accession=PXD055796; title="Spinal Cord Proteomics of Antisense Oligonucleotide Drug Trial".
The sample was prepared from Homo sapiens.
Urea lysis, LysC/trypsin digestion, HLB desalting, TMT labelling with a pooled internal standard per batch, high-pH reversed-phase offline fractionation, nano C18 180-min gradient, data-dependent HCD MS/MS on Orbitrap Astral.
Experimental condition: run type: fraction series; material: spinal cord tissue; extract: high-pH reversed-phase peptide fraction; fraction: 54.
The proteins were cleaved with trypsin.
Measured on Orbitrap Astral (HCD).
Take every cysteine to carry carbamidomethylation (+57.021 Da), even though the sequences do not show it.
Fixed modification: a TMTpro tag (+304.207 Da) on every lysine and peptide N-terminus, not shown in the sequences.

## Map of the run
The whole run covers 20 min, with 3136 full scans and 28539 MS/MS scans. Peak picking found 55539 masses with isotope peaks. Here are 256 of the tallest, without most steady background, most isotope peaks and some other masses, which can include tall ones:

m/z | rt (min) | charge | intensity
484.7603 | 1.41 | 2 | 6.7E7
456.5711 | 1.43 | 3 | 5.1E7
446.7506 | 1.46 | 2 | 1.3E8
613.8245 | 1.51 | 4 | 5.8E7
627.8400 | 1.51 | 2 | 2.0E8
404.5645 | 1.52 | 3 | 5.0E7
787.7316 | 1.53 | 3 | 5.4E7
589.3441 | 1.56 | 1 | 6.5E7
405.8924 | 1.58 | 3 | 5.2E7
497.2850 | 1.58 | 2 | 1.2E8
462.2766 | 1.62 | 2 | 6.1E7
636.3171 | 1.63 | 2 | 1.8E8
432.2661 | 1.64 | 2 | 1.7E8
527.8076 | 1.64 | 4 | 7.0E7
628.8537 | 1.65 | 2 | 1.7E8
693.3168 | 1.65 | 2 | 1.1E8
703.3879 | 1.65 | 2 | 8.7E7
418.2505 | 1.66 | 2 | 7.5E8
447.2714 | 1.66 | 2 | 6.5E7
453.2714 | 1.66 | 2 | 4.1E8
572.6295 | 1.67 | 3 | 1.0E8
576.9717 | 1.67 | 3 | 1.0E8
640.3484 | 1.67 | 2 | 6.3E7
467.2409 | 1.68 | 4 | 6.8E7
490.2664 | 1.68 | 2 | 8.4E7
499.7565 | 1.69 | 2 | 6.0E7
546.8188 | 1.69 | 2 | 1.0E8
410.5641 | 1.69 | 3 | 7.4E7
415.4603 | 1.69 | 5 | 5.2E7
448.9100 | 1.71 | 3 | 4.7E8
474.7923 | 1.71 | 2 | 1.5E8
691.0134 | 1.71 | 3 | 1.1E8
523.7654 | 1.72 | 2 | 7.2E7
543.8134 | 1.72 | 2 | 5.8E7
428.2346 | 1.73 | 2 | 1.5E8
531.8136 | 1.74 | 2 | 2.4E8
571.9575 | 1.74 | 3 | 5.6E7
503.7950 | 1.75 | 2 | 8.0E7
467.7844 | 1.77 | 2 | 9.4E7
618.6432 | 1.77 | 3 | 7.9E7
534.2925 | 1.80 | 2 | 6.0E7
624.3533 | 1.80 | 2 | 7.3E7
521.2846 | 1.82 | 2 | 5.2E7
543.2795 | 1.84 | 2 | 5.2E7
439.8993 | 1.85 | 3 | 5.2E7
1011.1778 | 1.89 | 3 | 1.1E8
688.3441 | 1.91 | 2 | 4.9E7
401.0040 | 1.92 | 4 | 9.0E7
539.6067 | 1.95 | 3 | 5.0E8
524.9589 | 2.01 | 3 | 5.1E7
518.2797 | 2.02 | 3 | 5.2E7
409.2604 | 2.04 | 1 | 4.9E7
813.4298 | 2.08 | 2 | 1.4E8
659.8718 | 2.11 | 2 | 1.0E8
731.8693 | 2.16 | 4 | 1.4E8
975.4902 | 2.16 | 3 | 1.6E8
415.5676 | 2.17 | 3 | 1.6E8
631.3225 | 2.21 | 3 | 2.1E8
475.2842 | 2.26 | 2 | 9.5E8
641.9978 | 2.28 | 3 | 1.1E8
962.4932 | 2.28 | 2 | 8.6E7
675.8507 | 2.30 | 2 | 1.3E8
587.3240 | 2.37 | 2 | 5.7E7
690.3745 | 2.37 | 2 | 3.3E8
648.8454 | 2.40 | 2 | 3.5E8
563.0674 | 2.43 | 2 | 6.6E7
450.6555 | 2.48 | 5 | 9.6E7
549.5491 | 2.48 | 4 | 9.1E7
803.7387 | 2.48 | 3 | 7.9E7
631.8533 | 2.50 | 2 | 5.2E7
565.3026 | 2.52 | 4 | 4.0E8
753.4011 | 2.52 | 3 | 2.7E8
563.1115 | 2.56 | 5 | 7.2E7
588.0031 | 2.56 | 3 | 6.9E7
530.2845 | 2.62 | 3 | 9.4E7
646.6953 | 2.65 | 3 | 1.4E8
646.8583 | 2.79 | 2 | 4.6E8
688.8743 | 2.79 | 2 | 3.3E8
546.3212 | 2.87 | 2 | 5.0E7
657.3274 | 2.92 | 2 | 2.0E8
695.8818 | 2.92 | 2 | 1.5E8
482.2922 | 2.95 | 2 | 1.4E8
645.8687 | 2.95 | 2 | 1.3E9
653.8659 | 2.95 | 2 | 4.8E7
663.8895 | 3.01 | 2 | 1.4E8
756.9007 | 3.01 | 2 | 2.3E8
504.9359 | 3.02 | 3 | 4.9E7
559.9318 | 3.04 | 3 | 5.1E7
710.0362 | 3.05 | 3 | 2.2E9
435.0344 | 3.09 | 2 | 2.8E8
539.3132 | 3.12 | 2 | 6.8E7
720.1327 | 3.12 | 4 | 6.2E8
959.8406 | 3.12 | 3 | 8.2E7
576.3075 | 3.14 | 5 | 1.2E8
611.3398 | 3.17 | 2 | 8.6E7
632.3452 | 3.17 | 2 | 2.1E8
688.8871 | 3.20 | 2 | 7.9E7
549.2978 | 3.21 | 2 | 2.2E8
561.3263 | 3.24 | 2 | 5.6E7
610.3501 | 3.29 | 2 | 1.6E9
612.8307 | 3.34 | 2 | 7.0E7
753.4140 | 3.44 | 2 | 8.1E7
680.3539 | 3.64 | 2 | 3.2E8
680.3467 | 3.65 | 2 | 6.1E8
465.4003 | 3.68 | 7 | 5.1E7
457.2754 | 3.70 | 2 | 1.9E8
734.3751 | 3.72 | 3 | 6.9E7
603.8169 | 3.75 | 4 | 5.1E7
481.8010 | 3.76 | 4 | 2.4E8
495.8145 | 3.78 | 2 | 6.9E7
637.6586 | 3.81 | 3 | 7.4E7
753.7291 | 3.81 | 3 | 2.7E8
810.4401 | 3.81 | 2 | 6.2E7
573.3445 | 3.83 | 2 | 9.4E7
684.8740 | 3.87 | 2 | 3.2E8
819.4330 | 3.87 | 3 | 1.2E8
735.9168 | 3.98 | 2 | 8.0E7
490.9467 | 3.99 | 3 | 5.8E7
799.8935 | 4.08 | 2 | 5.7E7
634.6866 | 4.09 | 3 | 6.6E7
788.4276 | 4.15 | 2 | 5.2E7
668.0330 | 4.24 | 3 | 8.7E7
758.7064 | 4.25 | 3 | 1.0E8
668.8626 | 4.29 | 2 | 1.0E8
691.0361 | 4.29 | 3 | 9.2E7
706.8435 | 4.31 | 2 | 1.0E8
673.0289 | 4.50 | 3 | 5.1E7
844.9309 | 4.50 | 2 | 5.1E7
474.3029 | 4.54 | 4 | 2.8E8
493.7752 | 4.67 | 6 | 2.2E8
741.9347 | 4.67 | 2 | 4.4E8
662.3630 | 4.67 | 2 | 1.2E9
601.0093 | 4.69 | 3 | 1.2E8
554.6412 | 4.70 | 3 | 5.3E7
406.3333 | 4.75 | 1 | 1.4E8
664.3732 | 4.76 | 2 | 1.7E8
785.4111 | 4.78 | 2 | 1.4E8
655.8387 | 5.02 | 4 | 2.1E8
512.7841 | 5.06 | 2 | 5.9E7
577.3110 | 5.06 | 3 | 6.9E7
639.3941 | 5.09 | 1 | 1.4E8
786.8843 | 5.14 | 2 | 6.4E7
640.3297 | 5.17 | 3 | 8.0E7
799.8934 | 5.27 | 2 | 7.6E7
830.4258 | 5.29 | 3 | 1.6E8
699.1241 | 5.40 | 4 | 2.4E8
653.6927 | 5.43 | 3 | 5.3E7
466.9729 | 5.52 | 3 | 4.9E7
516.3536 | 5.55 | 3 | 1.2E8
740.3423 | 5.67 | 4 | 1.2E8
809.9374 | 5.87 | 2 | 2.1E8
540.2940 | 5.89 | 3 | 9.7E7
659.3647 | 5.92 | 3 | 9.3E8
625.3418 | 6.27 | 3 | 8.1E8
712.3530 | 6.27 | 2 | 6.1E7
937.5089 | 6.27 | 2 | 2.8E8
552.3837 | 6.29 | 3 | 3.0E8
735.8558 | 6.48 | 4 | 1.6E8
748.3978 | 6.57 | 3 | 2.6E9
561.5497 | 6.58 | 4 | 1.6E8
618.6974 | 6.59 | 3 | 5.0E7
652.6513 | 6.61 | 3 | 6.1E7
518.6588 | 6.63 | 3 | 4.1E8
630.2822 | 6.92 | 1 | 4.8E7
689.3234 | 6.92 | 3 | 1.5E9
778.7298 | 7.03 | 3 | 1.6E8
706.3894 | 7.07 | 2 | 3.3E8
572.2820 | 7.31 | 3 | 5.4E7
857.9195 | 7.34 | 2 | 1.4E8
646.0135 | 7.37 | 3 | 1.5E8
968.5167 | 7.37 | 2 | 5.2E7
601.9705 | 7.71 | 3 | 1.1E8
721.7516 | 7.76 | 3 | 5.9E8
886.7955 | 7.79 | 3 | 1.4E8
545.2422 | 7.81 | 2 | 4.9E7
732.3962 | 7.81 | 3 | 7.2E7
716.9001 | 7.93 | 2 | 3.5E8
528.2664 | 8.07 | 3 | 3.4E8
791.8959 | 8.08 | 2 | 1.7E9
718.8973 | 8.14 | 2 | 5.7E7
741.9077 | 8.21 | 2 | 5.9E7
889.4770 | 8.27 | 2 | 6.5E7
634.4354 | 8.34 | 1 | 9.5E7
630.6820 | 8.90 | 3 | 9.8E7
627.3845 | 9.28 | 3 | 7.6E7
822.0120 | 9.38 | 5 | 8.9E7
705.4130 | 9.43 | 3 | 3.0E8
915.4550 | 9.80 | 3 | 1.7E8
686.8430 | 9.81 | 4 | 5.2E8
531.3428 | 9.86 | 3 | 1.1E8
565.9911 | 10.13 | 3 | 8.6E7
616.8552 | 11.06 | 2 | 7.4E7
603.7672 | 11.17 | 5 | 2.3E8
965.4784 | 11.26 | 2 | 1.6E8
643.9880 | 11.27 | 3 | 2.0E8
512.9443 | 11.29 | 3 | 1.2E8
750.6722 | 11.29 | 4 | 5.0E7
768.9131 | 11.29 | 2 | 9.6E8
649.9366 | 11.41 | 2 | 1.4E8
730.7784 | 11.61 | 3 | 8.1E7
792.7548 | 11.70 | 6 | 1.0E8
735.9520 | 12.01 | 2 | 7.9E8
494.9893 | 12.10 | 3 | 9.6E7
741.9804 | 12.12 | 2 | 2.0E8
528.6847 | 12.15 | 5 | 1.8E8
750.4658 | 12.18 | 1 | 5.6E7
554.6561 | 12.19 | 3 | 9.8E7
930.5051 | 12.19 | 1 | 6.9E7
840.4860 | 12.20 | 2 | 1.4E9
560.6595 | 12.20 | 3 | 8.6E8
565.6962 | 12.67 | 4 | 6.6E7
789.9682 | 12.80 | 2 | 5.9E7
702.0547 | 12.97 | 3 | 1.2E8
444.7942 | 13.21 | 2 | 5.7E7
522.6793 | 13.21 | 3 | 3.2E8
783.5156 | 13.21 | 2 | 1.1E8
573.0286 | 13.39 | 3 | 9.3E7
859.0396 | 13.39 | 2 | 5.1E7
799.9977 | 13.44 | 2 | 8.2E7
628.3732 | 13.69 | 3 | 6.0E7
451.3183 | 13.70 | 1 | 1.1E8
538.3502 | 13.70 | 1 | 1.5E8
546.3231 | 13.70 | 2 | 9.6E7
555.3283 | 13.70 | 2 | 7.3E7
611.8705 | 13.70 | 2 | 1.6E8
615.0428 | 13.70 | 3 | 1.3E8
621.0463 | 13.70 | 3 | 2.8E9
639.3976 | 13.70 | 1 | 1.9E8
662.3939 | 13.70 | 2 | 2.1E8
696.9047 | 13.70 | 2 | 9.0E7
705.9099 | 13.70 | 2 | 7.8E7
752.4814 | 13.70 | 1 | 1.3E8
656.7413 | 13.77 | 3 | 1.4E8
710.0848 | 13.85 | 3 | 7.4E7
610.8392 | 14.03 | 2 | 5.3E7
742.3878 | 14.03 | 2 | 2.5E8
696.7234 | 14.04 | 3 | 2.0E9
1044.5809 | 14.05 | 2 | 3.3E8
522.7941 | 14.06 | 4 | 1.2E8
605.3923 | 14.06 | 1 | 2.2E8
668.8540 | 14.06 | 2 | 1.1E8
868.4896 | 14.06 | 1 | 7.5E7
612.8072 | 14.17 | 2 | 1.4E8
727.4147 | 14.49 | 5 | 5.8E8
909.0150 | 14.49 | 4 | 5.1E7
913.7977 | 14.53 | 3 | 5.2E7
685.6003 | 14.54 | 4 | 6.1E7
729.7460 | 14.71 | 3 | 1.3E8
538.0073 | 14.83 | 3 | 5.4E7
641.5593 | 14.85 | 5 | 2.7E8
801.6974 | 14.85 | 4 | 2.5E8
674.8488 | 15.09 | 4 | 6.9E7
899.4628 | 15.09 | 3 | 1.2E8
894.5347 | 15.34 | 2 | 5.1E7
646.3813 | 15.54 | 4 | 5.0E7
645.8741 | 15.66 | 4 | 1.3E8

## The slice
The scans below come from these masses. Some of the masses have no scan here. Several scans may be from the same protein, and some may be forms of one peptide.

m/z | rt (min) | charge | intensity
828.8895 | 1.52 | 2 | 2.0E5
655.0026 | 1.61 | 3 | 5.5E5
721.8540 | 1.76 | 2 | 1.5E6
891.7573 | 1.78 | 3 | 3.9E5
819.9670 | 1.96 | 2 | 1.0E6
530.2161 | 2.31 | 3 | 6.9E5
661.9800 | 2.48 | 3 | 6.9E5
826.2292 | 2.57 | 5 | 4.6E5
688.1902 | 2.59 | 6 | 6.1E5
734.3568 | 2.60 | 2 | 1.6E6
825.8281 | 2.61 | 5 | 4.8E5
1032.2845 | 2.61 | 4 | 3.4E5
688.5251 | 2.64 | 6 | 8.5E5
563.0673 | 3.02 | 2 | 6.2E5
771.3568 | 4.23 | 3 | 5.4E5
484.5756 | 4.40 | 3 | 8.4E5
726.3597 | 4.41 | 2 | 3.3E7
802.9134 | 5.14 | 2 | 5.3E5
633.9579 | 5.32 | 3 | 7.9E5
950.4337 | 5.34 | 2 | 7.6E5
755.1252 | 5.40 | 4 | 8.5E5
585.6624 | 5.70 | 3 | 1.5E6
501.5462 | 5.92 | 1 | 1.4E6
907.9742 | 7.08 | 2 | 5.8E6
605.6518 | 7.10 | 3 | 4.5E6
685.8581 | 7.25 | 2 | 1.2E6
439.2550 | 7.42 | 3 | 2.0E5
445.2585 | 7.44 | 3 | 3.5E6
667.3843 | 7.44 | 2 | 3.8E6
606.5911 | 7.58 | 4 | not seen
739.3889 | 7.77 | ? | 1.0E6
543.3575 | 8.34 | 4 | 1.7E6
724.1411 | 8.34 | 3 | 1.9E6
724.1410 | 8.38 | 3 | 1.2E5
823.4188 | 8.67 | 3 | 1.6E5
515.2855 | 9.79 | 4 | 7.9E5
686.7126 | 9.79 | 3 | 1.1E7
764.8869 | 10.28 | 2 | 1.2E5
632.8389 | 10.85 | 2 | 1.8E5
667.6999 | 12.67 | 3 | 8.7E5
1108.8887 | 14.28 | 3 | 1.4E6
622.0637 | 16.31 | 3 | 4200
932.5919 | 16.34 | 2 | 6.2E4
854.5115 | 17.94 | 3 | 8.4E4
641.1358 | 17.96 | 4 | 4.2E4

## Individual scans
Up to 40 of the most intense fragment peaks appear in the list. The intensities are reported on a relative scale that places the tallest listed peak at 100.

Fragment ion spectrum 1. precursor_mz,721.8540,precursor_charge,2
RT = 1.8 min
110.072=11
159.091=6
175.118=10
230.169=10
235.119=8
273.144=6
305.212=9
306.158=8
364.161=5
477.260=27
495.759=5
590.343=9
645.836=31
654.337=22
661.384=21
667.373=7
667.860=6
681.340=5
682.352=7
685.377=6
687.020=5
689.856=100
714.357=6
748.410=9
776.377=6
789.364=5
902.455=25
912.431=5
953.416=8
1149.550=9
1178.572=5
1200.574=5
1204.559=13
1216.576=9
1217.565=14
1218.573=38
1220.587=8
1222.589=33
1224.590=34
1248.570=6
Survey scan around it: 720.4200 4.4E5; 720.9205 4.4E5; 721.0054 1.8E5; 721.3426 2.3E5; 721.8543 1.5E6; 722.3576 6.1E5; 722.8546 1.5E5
Interpretation: GDIASQNM[+15.9949]MR [likely, 80%] / GDIASQNMM[+15.9949]R [unlikely, 5%]
The doubt is over which residue is modified.
Peak labels under the best match:
- 175.118: y1
- 305.212: whole tag
- 306.158: y2
- 477.260: b2
- 590.343: b3
- 661.384: b4
- 689.856: p-CH4SO++
- 748.410: b5
- 789.364: y7-CH4SO

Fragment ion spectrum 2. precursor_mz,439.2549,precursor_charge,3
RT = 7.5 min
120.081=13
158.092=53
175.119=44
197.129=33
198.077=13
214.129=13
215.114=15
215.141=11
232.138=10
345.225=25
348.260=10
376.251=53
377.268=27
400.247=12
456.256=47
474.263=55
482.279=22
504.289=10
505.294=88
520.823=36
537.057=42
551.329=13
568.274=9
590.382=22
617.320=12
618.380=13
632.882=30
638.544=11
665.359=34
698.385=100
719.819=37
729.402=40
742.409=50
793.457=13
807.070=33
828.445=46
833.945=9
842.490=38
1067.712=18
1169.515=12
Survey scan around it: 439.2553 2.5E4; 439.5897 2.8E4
Interpretation: AELE[-18.0106]LELGR [probable, 90%]
Peak labels:
- 158.092: y1-NH3
- 175.119: y1
- 214.129: y2-H2O
- 215.114: y2-NH3
- 232.138: y2
- 345.225: y3
- 348.260: a1
- 376.251: b1
- 456.256: y4-H2O
- 474.263: y4
- 505.294: b2
- 590.382: a3
- 618.380: b3
- 698.385: y6
- 729.402: b4
- 793.457: y7-H2O
- 842.490: b5

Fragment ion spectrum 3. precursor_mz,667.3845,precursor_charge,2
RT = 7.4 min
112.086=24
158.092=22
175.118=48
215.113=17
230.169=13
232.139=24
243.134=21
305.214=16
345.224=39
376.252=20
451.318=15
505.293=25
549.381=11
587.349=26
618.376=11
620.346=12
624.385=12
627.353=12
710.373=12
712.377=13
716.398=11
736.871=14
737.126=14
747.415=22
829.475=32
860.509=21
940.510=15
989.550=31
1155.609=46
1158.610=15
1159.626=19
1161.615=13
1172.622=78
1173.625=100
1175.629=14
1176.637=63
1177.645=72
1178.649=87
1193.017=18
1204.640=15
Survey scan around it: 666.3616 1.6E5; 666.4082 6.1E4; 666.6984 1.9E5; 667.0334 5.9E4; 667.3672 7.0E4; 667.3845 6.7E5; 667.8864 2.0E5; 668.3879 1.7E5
Compared with scan 2, the neutral mass is about 18.01 Da heavier. The peaks in common include that scan's b1, b2, b3, y1, y2 and y3. Moved by the same mass: scan 2's b4 to 747.415, b5 to 860.509, y6 to 716.398.
Interpretation: AELELELGR [confident, 99%]
Peak labels:
- 112.086: R-NH3 immonium
- 158.092: y1-NH3
- 175.118: y1
- 215.113: y2-NH3
- 232.139: y2
- 305.214: whole tag
- 345.224: y3
- 376.252: b1
- 505.293: b2
- 587.349: y5
- 618.376: b3
- 716.398: y6
- 747.415: b4
- 829.475: y7
- 860.509: b5
- 940.510: y8-H2O
- 989.550: b6

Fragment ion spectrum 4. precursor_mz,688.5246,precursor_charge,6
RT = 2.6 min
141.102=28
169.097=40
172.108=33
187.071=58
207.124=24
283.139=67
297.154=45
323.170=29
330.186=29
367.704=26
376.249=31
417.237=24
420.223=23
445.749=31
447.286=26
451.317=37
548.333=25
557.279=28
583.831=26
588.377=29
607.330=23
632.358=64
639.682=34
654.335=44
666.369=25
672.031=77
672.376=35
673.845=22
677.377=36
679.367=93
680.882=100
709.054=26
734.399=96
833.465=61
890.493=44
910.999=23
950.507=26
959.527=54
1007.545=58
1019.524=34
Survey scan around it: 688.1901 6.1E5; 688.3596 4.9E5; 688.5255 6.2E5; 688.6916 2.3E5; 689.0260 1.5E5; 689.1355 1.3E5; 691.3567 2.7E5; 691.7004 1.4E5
Interpretation: AATEGVGEAAQGGEPGQPAQPPPQPHPPPPQQQHK at M+2 [probable, 90%]
Peak labels:
- 141.102: internal PA-CO
- 169.097: internal PA
- 187.071: internal EG
- 283.139: internal PGQ
- 297.154: internal QPA
- 323.170: internal QPP
- 376.249: b1
- 420.223: internal QPPP
- 447.286: b2
- 451.317: y1
- 548.333: b3
- 557.279: internal PPQPH
- 583.831: y7++
- 588.377: y2
- 607.330: y13+++
- 632.358: y8++
- 639.682: y14+++
- 654.335: internal PPPQPH
- 672.031: y15+++
- 672.376: y9-NH3++
- 677.377: b4
- 680.882: y9++
- 734.399: b5
- 833.465: b6
- 890.493: b7
- 950.507: y14-NH3++
- 1007.545: y15++
- 1019.524: b8

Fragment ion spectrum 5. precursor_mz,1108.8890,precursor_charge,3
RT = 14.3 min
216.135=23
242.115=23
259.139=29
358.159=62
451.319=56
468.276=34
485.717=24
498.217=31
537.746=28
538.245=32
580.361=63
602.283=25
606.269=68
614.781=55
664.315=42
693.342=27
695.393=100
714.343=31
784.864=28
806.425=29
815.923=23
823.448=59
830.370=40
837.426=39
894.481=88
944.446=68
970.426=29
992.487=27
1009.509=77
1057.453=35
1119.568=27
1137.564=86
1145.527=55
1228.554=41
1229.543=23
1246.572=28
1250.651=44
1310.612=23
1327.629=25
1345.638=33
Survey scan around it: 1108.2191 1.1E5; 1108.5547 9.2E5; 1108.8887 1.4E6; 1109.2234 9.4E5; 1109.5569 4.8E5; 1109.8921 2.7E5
Interpretation: YSCDRSATVTRLEDLLQDAQDEK at M+3 [likely, 70%] / YSCDRSATVTRLEDLLQ[+0.9840]DAQDEK at M+2 [unlikely, 15%]
The 1 Da shift has two readings: isotope or deamidation.
Peak labels under the best match:
- 358.159: internal LED
- 451.319: y1
- 468.276: b1
- 580.361: y2
- 614.781: b8-NH3++
- 664.315: b9-NH3++
- 695.393: y3
- 714.343: b10-H2O++
- 806.425: y4-NH3
- 823.448: y4
- 830.370: b4
- 894.481: y5
- 992.487: y6-NH3
- 1009.509: y6
- 1137.564: y7
- 1228.554: b8-NH3
- 1250.651: y8
- 1327.629: b9-NH3

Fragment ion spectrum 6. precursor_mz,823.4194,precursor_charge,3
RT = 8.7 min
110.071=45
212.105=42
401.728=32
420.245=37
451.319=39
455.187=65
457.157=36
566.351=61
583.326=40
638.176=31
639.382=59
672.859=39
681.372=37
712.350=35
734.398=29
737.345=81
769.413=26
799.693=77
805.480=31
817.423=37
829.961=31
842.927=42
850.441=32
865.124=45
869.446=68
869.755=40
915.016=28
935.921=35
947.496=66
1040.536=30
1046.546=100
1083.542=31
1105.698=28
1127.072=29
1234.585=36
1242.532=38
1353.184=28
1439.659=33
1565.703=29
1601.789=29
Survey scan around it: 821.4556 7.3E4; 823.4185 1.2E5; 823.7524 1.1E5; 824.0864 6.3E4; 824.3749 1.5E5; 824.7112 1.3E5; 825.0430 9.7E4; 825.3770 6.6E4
Interpretation: DMADLPVPNQDVTSDDK [confident, 99%]
Peak labels:
- 420.245: b1
- 451.319: y1
- 455.187: internal PNQD
- 566.351: y2
- 681.372: y3
- 737.345: b4
- 817.423: p-H2O+++
- 850.441: b5
- 869.446: y5
- 947.496: b6
- 1046.546: b7
- 1083.542: y7
- 1601.789: y12-NH3

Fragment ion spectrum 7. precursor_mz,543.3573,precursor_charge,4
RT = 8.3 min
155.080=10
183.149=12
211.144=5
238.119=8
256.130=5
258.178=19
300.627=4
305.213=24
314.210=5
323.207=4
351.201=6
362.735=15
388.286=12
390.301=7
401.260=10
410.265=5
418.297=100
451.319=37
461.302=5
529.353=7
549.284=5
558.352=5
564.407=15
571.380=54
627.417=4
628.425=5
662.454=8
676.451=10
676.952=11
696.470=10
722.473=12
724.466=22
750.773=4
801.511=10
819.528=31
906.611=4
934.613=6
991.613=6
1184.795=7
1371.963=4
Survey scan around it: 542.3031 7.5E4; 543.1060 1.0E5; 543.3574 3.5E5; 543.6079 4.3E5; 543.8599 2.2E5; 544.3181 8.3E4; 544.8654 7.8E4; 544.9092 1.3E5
Interpretation: LPPPKPLPGTLK [confident, 99%]
Peak labels:
- 155.080: internal PG
- 183.149: internal PL-CO
- 211.144: internal PL
- 238.119: internal PGT-H2O
- 256.130: internal PGT
- 305.213: whole tag
- 390.301: a1
- 401.260: y5-H2O++
- 410.265: y5++
- 418.297: b1
- 451.319: y1
- 564.407: y2
- 571.380: b5++
- 627.417: internal PPK
- 676.451: b7++
- 676.952: b7++ isotope
- 722.473: y4
- 724.466: internal PPPK
- 801.511: y5-H2O
- 819.528: y5

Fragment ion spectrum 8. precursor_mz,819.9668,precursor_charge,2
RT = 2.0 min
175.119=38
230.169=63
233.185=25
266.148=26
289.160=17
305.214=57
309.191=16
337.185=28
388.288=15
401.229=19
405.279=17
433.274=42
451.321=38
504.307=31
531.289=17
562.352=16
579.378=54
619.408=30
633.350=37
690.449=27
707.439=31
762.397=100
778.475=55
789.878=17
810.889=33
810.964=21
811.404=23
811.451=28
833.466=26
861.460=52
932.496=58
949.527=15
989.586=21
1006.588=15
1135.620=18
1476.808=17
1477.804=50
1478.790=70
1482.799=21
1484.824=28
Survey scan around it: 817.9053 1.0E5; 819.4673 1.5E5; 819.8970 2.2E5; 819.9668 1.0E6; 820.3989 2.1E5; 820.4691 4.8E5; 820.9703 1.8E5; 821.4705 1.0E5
Interpretation: QAEEVAQQK [confident, 99%]
Peak labels:
- 305.214: whole tag
- 405.279: a1
- 433.274: b1
- 451.321: y1
- 504.307: b2
- 562.352: y2-NH3
- 579.378: y2
- 633.350: b3
- 707.439: y3
- 762.397: b4
- 778.475: y4
- 810.964: p-H2O++
- 811.451: p-NH3++
- 833.466: a5
- 861.460: b5
- 932.496: b6
- 1006.588: y6
- 1135.620: y7

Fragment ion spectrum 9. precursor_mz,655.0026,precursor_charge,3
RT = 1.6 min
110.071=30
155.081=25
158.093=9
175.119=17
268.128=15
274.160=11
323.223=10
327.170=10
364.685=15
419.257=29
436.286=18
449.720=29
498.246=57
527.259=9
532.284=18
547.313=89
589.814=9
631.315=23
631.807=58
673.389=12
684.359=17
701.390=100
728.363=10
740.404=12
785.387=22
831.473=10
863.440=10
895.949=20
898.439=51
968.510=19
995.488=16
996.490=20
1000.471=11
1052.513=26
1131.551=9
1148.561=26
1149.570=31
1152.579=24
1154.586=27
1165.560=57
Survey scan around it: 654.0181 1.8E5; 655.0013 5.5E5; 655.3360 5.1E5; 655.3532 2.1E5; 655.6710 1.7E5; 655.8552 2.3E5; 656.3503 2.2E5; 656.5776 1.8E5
Interpretation: NQPGPP[+15.9949]GPP[+15.9949]GPP[+15.9949]GSAGAR [likely, 65%] / NQPGP[+15.9949]PGPP[+15.9949]GPP[+15.9949]GSAGAR [unlikely, 10%]
The doubt is over which residue is modified.
Peak labels under the best match:
- 155.081: internal PG
- 158.093: y1-NH3
- 175.119: y1
- 268.128: internal GPP[+15.9949]
- 364.685: y8++
- 419.257: b1
- 449.720: y10++
- 498.246: y11++
- 547.313: b2
- 631.315: y7
- 631.807: y14++
- 673.389: a4
- 684.359: b4-NH3
- 701.390: b4
- 728.363: y8
- 785.387: y9
- 898.439: y10
- 968.510: b7
- 995.488: y11
- 996.490: y11 isotope
- 1052.513: y12
- 1165.560: y13

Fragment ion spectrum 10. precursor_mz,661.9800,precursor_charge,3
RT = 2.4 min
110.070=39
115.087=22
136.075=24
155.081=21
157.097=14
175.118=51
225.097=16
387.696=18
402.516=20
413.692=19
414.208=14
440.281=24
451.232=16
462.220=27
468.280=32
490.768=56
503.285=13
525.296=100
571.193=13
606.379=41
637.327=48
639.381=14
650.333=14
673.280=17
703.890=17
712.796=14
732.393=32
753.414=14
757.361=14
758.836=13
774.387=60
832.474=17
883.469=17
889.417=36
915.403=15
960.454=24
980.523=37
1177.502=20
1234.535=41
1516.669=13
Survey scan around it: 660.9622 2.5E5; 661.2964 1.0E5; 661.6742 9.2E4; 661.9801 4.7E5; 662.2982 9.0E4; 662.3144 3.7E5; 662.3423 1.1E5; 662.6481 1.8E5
Interpretation: YGPQGGCADHSVFER [confident, 99%]
Peak labels:
- 110.070: H immonium
- 136.075: Y immonium
- 155.081: internal GP
- 175.118: y1
- 225.097: internal HS
- 387.696: y6++
- 440.281: a1
- 451.232: y3
- 468.280: b1
- 525.296: b2
- 637.327: y5
- 673.280: y12-NH3++
- 732.393: b4-H2O
- 757.361: y6-NH3
- 758.836: y14++
- 774.387: y6
- 889.417: y7
- 960.454: y8
- 1177.502: y10
- 1234.535: y11
- 1516.669: y14

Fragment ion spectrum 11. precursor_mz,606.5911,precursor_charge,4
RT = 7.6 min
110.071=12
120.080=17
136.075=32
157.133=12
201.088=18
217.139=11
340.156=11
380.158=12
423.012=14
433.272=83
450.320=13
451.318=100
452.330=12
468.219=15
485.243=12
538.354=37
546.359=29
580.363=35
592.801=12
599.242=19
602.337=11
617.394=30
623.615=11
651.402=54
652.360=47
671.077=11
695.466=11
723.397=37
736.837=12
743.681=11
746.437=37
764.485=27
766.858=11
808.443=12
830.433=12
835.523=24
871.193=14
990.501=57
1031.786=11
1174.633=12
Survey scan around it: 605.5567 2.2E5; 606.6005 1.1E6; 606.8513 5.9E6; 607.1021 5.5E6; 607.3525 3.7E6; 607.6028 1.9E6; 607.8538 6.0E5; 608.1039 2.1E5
Interpretation: QLAEEDLAQ[+0.9840]QRALAEK at M+1 [possible, 45%] / QLAEEDLAQQ[+0.9840]RALAEK at M+1 [possible, 40%]
Peak labels under the best match:
- 201.088: internal AE
- 433.272: b1
- 451.318: y1
- 485.243: internal AQ[+0.9840]QR
- 546.359: b2
- 580.363: y2
- 617.394: b3
- 651.402: y3
- 746.437: b4
- 764.485: y4
- 830.433: y12-NH3++
- 835.523: y5
- 990.501: b6
- 1174.633: b8

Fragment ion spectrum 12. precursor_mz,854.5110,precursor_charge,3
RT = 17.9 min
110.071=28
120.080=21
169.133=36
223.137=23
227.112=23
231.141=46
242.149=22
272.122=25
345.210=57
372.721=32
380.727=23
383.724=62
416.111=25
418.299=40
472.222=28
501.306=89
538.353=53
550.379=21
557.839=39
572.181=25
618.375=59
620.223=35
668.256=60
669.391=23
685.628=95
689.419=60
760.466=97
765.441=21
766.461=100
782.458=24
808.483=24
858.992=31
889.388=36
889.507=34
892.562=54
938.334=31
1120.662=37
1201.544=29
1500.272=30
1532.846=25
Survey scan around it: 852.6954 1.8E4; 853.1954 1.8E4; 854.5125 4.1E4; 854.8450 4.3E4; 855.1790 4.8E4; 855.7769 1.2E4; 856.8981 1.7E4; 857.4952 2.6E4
Interpretation: ALEAAQIIIDVLQLPMSK [probable, 90%]
Peak labels:
- 272.122: internal EAA
- 383.724: y4++
- 538.353: y2
- 618.375: b3
- 669.391: y3
- 689.419: b4
- 760.466: b5
- 1120.662: y7

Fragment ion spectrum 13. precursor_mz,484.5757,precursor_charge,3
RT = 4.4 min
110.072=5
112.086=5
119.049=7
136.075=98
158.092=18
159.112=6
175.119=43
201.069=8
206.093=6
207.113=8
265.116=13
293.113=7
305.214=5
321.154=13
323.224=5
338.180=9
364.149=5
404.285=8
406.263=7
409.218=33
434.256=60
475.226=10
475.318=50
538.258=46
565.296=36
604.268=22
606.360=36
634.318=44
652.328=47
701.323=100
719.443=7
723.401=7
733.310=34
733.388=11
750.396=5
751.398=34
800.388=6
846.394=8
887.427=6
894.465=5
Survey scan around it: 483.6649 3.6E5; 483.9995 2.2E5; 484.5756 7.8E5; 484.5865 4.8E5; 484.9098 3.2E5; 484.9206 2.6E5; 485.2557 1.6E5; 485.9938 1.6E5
Interpretation: EMSVYEAYR [confident, 99%]
Peak labels:
- 112.086: R-NH3 immonium
- 136.075: Y immonium
- 158.092: y1-NH3
- 175.119: y1
- 265.116: internal YE-CO
- 293.113: internal YE
- 305.214: whole tag
- 321.154: y2-NH3
- 338.180: y2
- 364.149: internal YEA
- 406.263: a1
- 409.218: y3
- 434.256: b1
- 538.258: y4
- 565.296: b2
- 634.318: b3-H2O
- 652.328: b3
- 701.323: y5
- 723.401: a4
- 733.388: b4-H2O
- 751.398: b4
- 800.388: y6
- 887.427: y7

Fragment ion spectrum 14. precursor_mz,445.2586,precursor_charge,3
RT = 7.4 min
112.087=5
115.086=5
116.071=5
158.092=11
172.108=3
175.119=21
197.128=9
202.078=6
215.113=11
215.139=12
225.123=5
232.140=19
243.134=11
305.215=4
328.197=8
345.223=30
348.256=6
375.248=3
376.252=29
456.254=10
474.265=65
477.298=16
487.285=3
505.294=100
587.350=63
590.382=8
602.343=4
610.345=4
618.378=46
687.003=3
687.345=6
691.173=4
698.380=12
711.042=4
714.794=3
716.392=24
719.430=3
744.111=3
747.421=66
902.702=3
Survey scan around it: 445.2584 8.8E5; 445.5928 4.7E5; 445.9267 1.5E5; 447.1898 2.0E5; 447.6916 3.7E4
Same neutral mass as scan 3, at another charge and at about the same time. The peaks in common include scan 3's b2, b3, b4, y1, y2, y3, y5 and y6.
Interpretation: AELELELGR [confident, 99%]
Peak labels:
- 112.087: R-NH3 immonium
- 158.092: y1-NH3
- 175.119: y1
- 215.113: y2-NH3
- 215.139: internal EL-CO
- 225.123: internal EL-H2O
- 232.140: y2
- 243.134: internal EL
- 305.215: whole tag
- 328.197: y3-NH3
- 345.223: y3
- 348.256: a1
- 376.252: b1
- 456.254: y4-H2O
- 474.265: y4
- 477.298: a2
- 487.285: b2-H2O
- 505.294: b2
- 587.350: y5
- 590.382: a3
- 618.378: b3
- 698.380: y6-H2O
- 716.392: y6
- 719.430: a4
- 747.421: b4

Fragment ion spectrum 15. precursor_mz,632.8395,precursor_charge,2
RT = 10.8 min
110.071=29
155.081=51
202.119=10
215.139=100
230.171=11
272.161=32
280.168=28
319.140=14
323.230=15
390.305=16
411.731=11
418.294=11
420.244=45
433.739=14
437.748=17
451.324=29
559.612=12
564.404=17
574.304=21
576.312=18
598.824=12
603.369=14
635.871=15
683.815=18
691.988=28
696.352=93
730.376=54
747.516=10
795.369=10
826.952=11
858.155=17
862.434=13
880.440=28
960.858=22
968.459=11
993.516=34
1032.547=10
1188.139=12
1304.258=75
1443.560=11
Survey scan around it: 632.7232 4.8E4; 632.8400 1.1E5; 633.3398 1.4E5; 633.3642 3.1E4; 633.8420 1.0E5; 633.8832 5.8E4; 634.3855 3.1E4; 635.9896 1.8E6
Interpretation: DFEPSLGPV [confident, 99%]
Peak labels:
- 215.139: y2
- 272.161: y3
- 420.244: b1
- 696.352: b3
- 862.434: b5-H2O
- 880.440: b5
- 993.516: b6
- 1032.547: b7-H2O

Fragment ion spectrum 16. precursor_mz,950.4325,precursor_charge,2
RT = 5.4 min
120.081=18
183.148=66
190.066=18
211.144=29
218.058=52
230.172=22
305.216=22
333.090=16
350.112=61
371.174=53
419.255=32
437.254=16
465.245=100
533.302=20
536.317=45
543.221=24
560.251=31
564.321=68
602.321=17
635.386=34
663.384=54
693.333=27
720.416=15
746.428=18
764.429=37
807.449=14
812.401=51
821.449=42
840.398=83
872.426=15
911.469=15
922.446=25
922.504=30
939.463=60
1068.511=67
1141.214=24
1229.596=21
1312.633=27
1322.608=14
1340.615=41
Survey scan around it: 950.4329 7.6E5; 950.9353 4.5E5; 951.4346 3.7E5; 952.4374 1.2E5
Interpretation: NNCFVESGQPICGN [confident, 99%]
Peak labels:
- 120.081: F immonium
- 305.216: whole tag
- 333.090: y3-NH3
- 350.112: y3
- 371.174: internal PIC
- 419.255: b1
- 533.302: b2
- 543.221: y5-NH3
- 560.251: y5
- 693.333: b3
- 812.401: a4
- 840.398: b4
- 911.469: a5
- 922.446: b5-NH3
- 939.463: b5
- 1068.511: b6
- 1312.633: a9
- 1322.608: b9-H2O
- 1340.615: b9

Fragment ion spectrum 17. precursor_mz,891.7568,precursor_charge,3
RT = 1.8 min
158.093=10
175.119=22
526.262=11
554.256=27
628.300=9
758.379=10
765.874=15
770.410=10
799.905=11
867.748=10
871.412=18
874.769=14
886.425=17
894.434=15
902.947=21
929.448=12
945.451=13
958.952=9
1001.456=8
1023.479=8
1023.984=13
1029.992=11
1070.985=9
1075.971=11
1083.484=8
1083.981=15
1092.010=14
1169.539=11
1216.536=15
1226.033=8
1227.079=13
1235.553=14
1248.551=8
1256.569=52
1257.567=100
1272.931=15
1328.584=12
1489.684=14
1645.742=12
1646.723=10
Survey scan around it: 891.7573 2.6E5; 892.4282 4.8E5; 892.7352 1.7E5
Interpretation: no confident match

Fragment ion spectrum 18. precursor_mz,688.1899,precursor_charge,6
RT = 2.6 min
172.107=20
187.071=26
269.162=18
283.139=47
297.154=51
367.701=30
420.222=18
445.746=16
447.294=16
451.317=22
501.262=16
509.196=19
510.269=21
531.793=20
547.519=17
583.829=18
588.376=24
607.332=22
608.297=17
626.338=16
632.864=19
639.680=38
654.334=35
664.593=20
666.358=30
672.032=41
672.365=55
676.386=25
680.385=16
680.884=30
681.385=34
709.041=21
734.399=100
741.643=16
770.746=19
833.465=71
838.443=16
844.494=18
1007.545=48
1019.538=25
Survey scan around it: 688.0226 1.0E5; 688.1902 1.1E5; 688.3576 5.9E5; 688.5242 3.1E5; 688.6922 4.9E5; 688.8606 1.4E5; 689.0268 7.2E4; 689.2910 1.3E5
Interpretation: AATEGVGEAAQGGEPGQPAQPPPQPHPPPPQQQHK [probable, 90%]
Peak labels:
- 187.071: internal EG
- 283.139: internal PGQ
- 297.154: internal QPA
- 420.222: internal QPPP
- 451.317: y1
- 583.829: y7++
- 588.376: y2
- 607.332: y13+++
- 639.680: y14+++
- 654.334: internal PPPQPH
- 672.032: y15+++
- 672.365: y9-NH3++
- 680.884: y9++
- 681.385: y9++ isotope
- 734.399: b5
- 770.746: y18+++
- 833.465: b6
- 844.494: y4
- 1007.545: y15++
- 1019.538: b8

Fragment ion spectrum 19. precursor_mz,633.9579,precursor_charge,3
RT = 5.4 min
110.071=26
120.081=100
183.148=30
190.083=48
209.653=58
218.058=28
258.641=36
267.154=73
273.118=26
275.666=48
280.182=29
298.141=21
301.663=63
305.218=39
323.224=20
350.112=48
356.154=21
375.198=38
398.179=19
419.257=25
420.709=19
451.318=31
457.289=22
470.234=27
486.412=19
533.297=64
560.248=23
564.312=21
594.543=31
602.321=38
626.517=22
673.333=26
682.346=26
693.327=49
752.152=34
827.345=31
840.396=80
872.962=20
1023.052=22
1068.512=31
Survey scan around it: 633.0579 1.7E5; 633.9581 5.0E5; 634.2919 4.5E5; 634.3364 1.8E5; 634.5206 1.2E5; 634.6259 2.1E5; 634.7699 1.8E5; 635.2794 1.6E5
Same neutral mass as scan 16, at another charge and at about the same time. Shared peaks include that scan's b1, b2, b3, b4, b6, y3 and y5.
Interpretation: NNCFVESGQPICGN [confident, 99%]
Peak labels:
- 120.081: F immonium
- 190.083: y2
- 273.118: internal SGQ
- 350.112: y3
- 419.257: b1
- 533.297: b2
- 560.248: y5
- 693.327: b3
- 840.396: b4
- 1068.512: b6

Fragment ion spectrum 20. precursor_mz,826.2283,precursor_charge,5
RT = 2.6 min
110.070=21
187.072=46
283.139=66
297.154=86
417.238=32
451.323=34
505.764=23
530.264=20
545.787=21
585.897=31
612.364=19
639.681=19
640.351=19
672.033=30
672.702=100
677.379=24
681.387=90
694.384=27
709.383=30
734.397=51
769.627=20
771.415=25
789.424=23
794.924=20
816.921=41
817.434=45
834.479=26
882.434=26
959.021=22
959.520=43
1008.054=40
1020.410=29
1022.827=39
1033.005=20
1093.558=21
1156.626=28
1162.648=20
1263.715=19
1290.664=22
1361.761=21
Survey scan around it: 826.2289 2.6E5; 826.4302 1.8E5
Interpretation: AATEGVGEAAQGGEPGQPAQPPPQPHPPPPQQQHK at M+3 [unlikely, 25%] / AATEGVGEAAQGGEPGQPAQPPPQPHPPPPQ[+0.9840]QQHK at M+2 [unlikely, 10%] / AATEGVGEAAQGGEPGQPAQPPPQPHPPPPQQQ[+0.9840]HK at M+2 [unlikely, 10%] / AATEGVGEAAQGGEPGQPAQPPPQPHPPPPQQ[+0.9840]QHK at M+2 [unlikely, 10%]
The 1 Da shift has two readings: isotope or deamidation.
Peak labels under the best match:
- 110.070: H immonium
- 451.323: y1
- 639.681: y14+++
- 672.033: y15+++
- 677.379: b4
- 734.397: b5
- 789.424: y11-NH3++
- 959.021: y14++
- 959.520: y14++ isotope
- 1263.715: y8

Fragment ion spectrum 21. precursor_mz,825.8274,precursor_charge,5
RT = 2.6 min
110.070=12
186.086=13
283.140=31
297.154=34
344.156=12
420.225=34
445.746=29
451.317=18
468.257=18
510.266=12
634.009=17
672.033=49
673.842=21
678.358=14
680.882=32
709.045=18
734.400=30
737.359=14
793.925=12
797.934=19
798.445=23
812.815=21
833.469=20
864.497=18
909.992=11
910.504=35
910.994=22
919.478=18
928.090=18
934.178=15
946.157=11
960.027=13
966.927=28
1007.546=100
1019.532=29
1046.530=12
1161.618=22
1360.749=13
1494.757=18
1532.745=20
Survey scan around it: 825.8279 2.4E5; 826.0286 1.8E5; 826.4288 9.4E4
Interpretation: AATEGVGEAAQGGEPGQPAQPPPQPHPPPPQQQHK at M+1 [probable, 90%]
Peak labels:
- 110.070: H immonium
- 186.086: internal QG
- 283.140: internal PGQ
- 297.154: internal QPA
- 420.225: internal QPPP
- 451.317: y1
- 672.033: y15+++
- 680.882: y9++
- 734.400: b5
- 797.934: y11++
- 833.469: b6
- 910.504: y13++
- 1007.546: y15++
- 1019.532: b8
- 1161.618: b10
- 1360.749: y9
- 1532.745: b14

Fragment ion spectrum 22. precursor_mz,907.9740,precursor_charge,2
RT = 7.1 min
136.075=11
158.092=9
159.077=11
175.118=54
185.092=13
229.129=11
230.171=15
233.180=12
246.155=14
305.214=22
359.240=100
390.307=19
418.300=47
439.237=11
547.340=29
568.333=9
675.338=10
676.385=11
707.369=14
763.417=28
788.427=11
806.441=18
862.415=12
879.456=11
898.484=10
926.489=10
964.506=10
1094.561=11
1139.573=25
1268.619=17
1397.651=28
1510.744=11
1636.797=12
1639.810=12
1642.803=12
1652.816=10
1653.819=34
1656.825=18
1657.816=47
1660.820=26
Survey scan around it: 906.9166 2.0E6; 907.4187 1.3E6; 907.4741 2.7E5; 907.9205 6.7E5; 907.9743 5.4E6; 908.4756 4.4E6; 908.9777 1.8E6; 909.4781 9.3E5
Interpretation: LEESYTLNSDLAR [confident, 99%]
Peak labels:
- 136.075: Y immonium
- 158.092: y1-NH3
- 175.118: y1
- 229.129: y2-NH3
- 246.155: y2
- 305.214: whole tag
- 359.240: y3
- 390.307: a1
- 418.300: b1
- 547.340: b2
- 675.338: y6
- 676.385: b3
- 763.417: b4
- 788.427: y7
- 898.484: a5
- 926.489: b5
- 1139.573: y10
- 1268.619: y11
- 1397.651: y12

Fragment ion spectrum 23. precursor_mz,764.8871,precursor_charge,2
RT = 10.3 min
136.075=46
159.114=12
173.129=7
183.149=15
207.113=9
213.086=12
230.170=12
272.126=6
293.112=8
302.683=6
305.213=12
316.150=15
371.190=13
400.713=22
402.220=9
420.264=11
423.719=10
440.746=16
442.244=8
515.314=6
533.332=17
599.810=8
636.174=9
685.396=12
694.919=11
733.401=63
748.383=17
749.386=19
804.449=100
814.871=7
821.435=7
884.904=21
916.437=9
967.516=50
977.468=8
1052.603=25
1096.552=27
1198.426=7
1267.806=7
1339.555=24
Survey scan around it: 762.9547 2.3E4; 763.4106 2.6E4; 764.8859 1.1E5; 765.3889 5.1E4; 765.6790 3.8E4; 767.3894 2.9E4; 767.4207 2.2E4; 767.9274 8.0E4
Interpretation: EVAEAYEVLSD [probable, 95%]
Peak labels:
- 136.075: Y immonium
- 272.126: internal AEA
- 316.150: y3-H2O
- 515.314: b2-H2O
- 533.332: b2
- 733.401: b4
- 804.449: b5
- 967.516: b6
- 1096.552: b7

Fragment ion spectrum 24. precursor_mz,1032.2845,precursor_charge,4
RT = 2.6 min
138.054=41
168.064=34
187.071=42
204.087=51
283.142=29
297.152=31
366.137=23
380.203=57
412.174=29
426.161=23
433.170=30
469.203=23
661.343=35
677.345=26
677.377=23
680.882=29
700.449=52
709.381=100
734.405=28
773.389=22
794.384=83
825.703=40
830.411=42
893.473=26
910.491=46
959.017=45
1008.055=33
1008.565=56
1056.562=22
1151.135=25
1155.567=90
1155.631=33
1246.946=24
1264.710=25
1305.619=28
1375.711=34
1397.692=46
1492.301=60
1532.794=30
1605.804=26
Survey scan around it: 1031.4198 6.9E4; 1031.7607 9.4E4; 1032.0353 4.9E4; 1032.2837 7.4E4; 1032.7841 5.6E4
Interpretation: AATEGVGEAAQGGEPGQPAQPPPQPHPPPPQQQHK at M+2 [possible, 60%]
Peak labels:
- 677.377: b4
- 680.882: y9++
- 734.405: b5
- 910.491: y13++
- 959.017: y14++
- 1155.631: y18++

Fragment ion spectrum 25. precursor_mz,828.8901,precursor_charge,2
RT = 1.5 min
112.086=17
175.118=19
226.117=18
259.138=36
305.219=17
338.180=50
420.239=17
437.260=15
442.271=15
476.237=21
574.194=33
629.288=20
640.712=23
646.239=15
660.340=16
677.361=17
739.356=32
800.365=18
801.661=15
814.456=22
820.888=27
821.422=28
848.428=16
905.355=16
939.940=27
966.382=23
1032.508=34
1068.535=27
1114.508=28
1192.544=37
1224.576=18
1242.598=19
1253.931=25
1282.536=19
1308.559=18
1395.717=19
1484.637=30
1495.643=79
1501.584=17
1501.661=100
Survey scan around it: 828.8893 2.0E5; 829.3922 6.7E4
Interpretation: CCPSGNNSTVTR [confident, 99%]
Peak labels:
- 112.086: R-NH3 immonium
- 175.118: y1
- 259.138: y2-NH3
- 660.340: y6-NH3
- 677.361: y6
- 848.428: y8
- 1032.508: y10
- 1192.544: y11
- 1282.536: b9

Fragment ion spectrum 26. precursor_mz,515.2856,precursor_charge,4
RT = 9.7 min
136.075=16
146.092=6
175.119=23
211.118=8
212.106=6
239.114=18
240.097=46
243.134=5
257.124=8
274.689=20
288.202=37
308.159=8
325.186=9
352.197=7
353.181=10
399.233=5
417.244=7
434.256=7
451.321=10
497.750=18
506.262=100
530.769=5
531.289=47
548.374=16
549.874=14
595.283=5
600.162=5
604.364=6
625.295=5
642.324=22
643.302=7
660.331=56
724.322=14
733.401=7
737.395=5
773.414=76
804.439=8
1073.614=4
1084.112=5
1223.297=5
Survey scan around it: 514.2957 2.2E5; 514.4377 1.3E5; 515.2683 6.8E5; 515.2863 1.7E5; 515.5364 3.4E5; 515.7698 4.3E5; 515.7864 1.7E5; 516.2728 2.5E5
Interpretation: EVAEAYEVLSDPK [probable, 90%]
Peak labels:
- 136.075: Y immonium
- 274.689: y2++
- 434.256: b1
- 451.321: y1
- 548.374: y2
- 604.364: b3
- 733.401: b4
- 804.439: b5
- 1073.614: y7-H2O

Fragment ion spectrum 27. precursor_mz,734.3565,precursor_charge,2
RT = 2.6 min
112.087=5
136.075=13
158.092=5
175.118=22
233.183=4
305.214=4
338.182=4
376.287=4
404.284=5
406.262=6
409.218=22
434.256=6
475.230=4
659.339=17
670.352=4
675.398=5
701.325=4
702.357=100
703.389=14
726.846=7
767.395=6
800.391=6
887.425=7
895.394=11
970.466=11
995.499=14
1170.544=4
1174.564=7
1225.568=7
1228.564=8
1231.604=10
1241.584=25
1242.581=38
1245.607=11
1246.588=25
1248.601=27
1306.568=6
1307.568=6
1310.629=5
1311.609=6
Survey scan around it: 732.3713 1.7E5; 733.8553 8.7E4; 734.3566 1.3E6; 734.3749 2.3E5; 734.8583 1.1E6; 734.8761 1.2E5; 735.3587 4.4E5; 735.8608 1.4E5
Against scan 13, this peptide measures about 15.99 Da heavier. Shared peaks include scan 13's b1, y1, y2, y3, y5, y6 and y7. Shifted by that mass: scan 13's b4 to 767.395.
Interpretation: EM[+15.9949]SVYEAYR [confident, 99%]
Peak labels:
- 112.087: R-NH3 immonium
- 136.075: Y immonium
- 158.092: y1-NH3
- 175.118: y1
- 305.214: whole tag
- 338.182: y2
- 406.262: a1
- 409.218: y3
- 434.256: b1
- 701.325: y5
- 702.357: p-CH4SO++
- 703.389: b4-CH4SO
- 767.395: b4
- 800.391: y6
- 887.425: y7
- 970.466: y8-CH4SO
- 995.499: b6-CH4SO

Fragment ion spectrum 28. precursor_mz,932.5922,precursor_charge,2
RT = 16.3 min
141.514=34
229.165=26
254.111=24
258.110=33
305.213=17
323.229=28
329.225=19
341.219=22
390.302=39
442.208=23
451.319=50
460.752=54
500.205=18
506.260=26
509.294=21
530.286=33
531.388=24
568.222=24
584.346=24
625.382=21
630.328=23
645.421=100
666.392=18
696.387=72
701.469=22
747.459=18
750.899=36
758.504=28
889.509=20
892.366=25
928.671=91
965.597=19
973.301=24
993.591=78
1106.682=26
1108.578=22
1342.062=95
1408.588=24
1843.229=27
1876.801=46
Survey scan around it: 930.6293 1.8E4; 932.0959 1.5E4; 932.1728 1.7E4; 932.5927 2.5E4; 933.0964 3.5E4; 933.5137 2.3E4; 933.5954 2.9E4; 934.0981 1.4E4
Interpretation: LYDILALLPPK [confident, 98%]
Peak labels:
- 305.213: whole tag
- 390.302: a1
- 451.319: y1
- 645.421: y3
- 696.387: b3
- 758.504: y4
- 965.597: a6
- 993.591: b6
- 1106.682: b7

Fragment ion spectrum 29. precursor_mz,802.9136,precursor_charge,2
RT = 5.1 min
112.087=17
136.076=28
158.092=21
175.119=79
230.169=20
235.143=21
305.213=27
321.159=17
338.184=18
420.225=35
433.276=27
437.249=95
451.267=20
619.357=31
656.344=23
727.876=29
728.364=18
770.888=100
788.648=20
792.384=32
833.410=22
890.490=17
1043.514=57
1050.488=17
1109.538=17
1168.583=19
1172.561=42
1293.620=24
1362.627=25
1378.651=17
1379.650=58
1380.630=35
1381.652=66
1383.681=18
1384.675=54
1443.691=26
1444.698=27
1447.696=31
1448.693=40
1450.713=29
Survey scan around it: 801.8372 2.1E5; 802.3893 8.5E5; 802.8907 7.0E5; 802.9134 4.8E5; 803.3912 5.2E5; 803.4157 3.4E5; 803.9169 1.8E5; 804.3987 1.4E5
Interpretation: QQ[+0.9840]GLASYDYVR [confident, 98%]
Peak labels:
- 112.087: R-NH3 immonium
- 136.076: Y immonium
- 158.092: y1-NH3
- 175.119: y1
- 305.213: whole tag
- 420.225: y3-NH3
- 433.276: b1
- 437.249: y3
- 890.490: b6
- 1043.514: y9
- 1168.583: b8
- 1172.561: y10

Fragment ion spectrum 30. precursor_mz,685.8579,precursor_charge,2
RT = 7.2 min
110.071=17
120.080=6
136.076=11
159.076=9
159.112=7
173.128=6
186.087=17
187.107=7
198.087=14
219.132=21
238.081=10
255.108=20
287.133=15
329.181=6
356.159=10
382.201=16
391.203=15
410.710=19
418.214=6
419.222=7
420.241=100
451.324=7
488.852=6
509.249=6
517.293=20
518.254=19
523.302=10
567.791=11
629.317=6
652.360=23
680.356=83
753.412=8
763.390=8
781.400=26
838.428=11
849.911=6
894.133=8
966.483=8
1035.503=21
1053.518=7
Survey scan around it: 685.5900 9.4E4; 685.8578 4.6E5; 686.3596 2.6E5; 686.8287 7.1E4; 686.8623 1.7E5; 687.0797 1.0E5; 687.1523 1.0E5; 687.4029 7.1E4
Interpretation: DPYTGQSVSL [confident, 99%]
Peak labels:
- 136.076: Y immonium
- 159.076: internal TG
- 159.112: internal SV-CO
- 186.087: internal GQ
- 187.107: internal SV
- 219.132: y2
- 287.133: internal TGQ
- 420.241: b1
- 517.293: b2
- 652.360: a3
- 680.356: b3
- 753.412: a4
- 763.390: b4-H2O
- 781.400: b4
- 838.428: b5
- 966.483: b6
- 1035.503: b7-H2O
- 1053.518: b7

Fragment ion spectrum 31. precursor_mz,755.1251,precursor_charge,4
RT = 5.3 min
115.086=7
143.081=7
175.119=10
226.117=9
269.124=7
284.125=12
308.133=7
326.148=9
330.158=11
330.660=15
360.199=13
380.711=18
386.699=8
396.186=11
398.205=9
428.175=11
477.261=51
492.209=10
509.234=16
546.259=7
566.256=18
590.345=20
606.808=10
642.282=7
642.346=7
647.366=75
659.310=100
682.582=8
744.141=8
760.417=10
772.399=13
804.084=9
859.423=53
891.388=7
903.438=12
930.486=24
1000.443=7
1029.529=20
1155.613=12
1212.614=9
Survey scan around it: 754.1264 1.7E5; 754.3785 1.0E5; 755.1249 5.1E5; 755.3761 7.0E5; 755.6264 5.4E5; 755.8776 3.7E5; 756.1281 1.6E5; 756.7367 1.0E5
Interpretation: GDIGP[+15.9949]P[+15.9949]GPQGP[+15.9949]P[+15.9949]GPQGPNGLSIP[+15.9949]GEQGR [unlikely, 25%] / GDIGP[+15.9949]P[+15.9949]GPQGPP[+15.9949]GP[+15.9949]QGPNGLSIP[+15.9949]GEQGR [unlikely, 25%] / GDIGP[+15.9949]P[+15.9949]GPQGPP[+15.9949]GPQGP[+15.9949]NGLSIP[+15.9949]GEQGR [unlikely, 25%]
The doubt is over which residue is modified.
Peak labels under the best match:
- 175.119: y1
- 226.117: internal PQ
- 269.124: internal GPN
- 284.125: internal GP[+15.9949]P[+15.9949]
- 326.148: internal GPNG
- 330.158: y6++
- 360.199: y3
- 386.699: y7++
- 396.186: internal P[+15.9949]GPQ
- 428.175: internal P[+15.9949]GEQ
- 477.261: b2
- 509.234: internal P[+15.9949]P[+15.9949]GPQ
- 546.259: y5
- 566.256: internal P[+15.9949]P[+15.9949]GPQG
- 590.345: b3
- 642.282: y6-NH3
- 647.366: b4
- 659.310: y6
- 760.417: b5
- 772.399: y7
- 859.423: y8
- 903.438: y18++
- 930.486: b7
- 1029.529: y10
- 1212.614: b10

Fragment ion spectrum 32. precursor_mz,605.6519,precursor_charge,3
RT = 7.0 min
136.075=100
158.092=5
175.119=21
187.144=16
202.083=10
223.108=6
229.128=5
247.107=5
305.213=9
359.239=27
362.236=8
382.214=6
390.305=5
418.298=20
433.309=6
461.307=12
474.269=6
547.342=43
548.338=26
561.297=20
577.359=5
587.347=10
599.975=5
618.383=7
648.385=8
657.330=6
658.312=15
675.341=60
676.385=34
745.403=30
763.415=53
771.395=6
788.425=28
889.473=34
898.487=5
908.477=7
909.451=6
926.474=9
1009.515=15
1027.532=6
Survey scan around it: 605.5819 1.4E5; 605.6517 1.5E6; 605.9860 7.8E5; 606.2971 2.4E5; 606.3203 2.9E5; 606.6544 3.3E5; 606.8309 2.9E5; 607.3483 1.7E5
Same neutral mass as scan 22, in a different charge state and at about the same time. Shared peaks include that scan's b2, b3, b4, b5, y1, y3, y6 and y7.
Interpretation: LEESYTLNSDLAR [confident, 99%]
Peak labels:
- 136.075: Y immonium
- 158.092: y1-NH3
- 175.119: y1
- 202.083: internal NS
- 229.128: y2-NH3
- 305.213: whole tag
- 359.239: y3
- 390.305: a1
- 418.298: b1
- 474.269: y4
- 547.342: b2
- 561.297: y5
- 599.975: p-NH3+++
- 648.385: a3
- 657.330: y6-H2O
- 658.312: y6-NH3
- 675.341: y6
- 676.385: b3
- 745.403: b4-H2O
- 763.415: b4
- 771.395: y7-NH3
- 788.425: y7
- 889.473: y8
- 898.487: a5
- 908.477: b5-H2O
- 926.474: b5
- 1009.515: b6-H2O
- 1027.532: b6

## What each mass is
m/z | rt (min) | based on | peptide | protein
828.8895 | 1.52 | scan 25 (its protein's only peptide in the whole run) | CCPSGNNSTVTR | SERINC1 (rests on one peptide)
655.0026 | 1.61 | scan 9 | NQPGPP[+15.9949]GPP[+15.9949]GPP[+15.9949]GSAGAR (uncertain) | COL12A1, if the peptide is right
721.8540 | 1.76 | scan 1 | GDIASQNM[+15.9949]MR (site uncertain) | COL12A1
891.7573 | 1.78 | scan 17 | unknown | -
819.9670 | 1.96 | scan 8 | QAEEVAQQK | PLEC
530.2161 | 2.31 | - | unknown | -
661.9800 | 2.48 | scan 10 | YGPQGGCADHSVFER | ADAM10
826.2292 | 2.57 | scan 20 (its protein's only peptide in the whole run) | AATEGVGEAAQGGEPGQPAQPPPQPHPPPPQQQHK at M+3 (only a guess) | FNTA, if the peptide is right (rests on one peptide)
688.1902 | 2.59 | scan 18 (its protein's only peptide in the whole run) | AATEGVGEAAQGGEPGQPAQPPPQPHPPPPQQQHK | FNTA (rests on one peptide)
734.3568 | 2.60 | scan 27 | EM[+15.9949]SVYEAYR | PLEC
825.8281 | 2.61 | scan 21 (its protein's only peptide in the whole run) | AATEGVGEAAQGGEPGQPAQPPPQPHPPPPQQQHK at M+1 | FNTA (rests on one peptide)
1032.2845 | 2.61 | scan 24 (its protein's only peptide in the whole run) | AATEGVGEAAQGGEPGQPAQPPPQPHPPPPQQQHK at M+2 (uncertain) | FNTA, if the peptide is right (rests on one peptide)
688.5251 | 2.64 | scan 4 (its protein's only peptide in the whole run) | AATEGVGEAAQGGEPGQPAQPPPQPHPPPPQQQHK at M+2 | FNTA (rests on one peptide)
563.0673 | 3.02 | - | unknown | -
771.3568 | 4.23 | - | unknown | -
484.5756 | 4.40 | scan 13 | EMSVYEAYR | PLEC
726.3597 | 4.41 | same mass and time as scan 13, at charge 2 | EMSVYEAYR | PLEC
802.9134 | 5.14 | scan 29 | QQ[+0.9840]GLASYDYVR | PLEC
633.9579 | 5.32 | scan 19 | NNCFVESGQPICGN | ADAM10
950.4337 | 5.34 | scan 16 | NNCFVESGQPICGN | ADAM10
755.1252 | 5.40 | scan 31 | GDIGP[+15.9949]P[+15.9949]GPQGP[+15.9949]P[+15.9949]GPQGPNGLSIP[+15.9949]GEQGR (only a guess) | COL12A1, if the peptide is right
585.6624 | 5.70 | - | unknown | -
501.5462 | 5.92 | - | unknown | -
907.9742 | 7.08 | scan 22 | LEESYTLNSDLAR | SERPINB1
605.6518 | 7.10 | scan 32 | LEESYTLNSDLAR | SERPINB1
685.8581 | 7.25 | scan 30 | DPYTGQSVSL | PLEC
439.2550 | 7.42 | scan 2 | AELE[-18.0106]LELGR | PLEC
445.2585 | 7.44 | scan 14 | AELELELGR | PLEC
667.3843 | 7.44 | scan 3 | AELELELGR | PLEC
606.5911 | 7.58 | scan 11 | QLAEEDLAQ[+0.9840]QRALAEK at M+1 (uncertain) | PLEC
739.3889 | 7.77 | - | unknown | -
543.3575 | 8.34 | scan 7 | LPPPKPLPGTLK | ADAM10
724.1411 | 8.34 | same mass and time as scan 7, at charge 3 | LPPPKPLPGTLK | ADAM10
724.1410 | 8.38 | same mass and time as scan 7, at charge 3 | LPPPKPLPGTLK | ADAM10
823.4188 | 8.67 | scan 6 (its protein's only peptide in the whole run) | DMADLPVPNQDVTSDDK | REPS2 (rests on one peptide)
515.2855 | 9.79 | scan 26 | EVAEAYEVLSDPK | DNAJB4
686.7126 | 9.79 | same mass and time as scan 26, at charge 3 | EVAEAYEVLSDPK | DNAJB4
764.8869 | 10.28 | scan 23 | EVAEAYEVLSD | DNAJB4 (or a close relative)
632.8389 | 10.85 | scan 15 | DFEPSLGPV | DCN
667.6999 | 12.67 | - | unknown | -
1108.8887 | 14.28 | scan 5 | YSCDRSATVTRLEDLLQDAQDEK at M+3 (uncertain) | PLEC
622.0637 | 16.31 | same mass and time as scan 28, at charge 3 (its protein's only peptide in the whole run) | LYDILALLPPK | HEATR5B (rests on one peptide)
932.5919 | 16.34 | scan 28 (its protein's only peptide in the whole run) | LYDILALLPPK | HEATR5B (rests on one peptide)
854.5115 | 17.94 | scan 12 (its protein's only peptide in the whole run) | ALEAAQIIIDVLQLPMSK | PUDP (rests on one peptide)
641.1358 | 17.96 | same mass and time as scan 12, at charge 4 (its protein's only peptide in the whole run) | ALEAAQIIIDVLQLPMSK | PUDP (rests on one peptide)

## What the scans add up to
- Scans 2, 3, 5, 8, 11, 13, 14, 27, 29 and 30: 7 peptides of Plectin (PLEC, Q15149). These scans cover residues 886-908, 1784-1792, 2079-2087, 2432-2447, 3244-3253, 3771-3781 and 4288-4296 of its 4684 residues.
- Scans 7, 10, 16 and 19: 3 peptides of Disintegrin and metalloproteinase domain-containing protein 10 (ADAM10, O14672). These scans cover residues 167-181, 449-462 and 710-721 of its 748 residues.
- Scans 23 and 26: 2 peptides of DnaJ homolog subfamily B member 4 (DNAJB4, Q9UDY4). These scans cover residues 47-59 of its 337 residues. 1 of the peptides could also come from a close relative.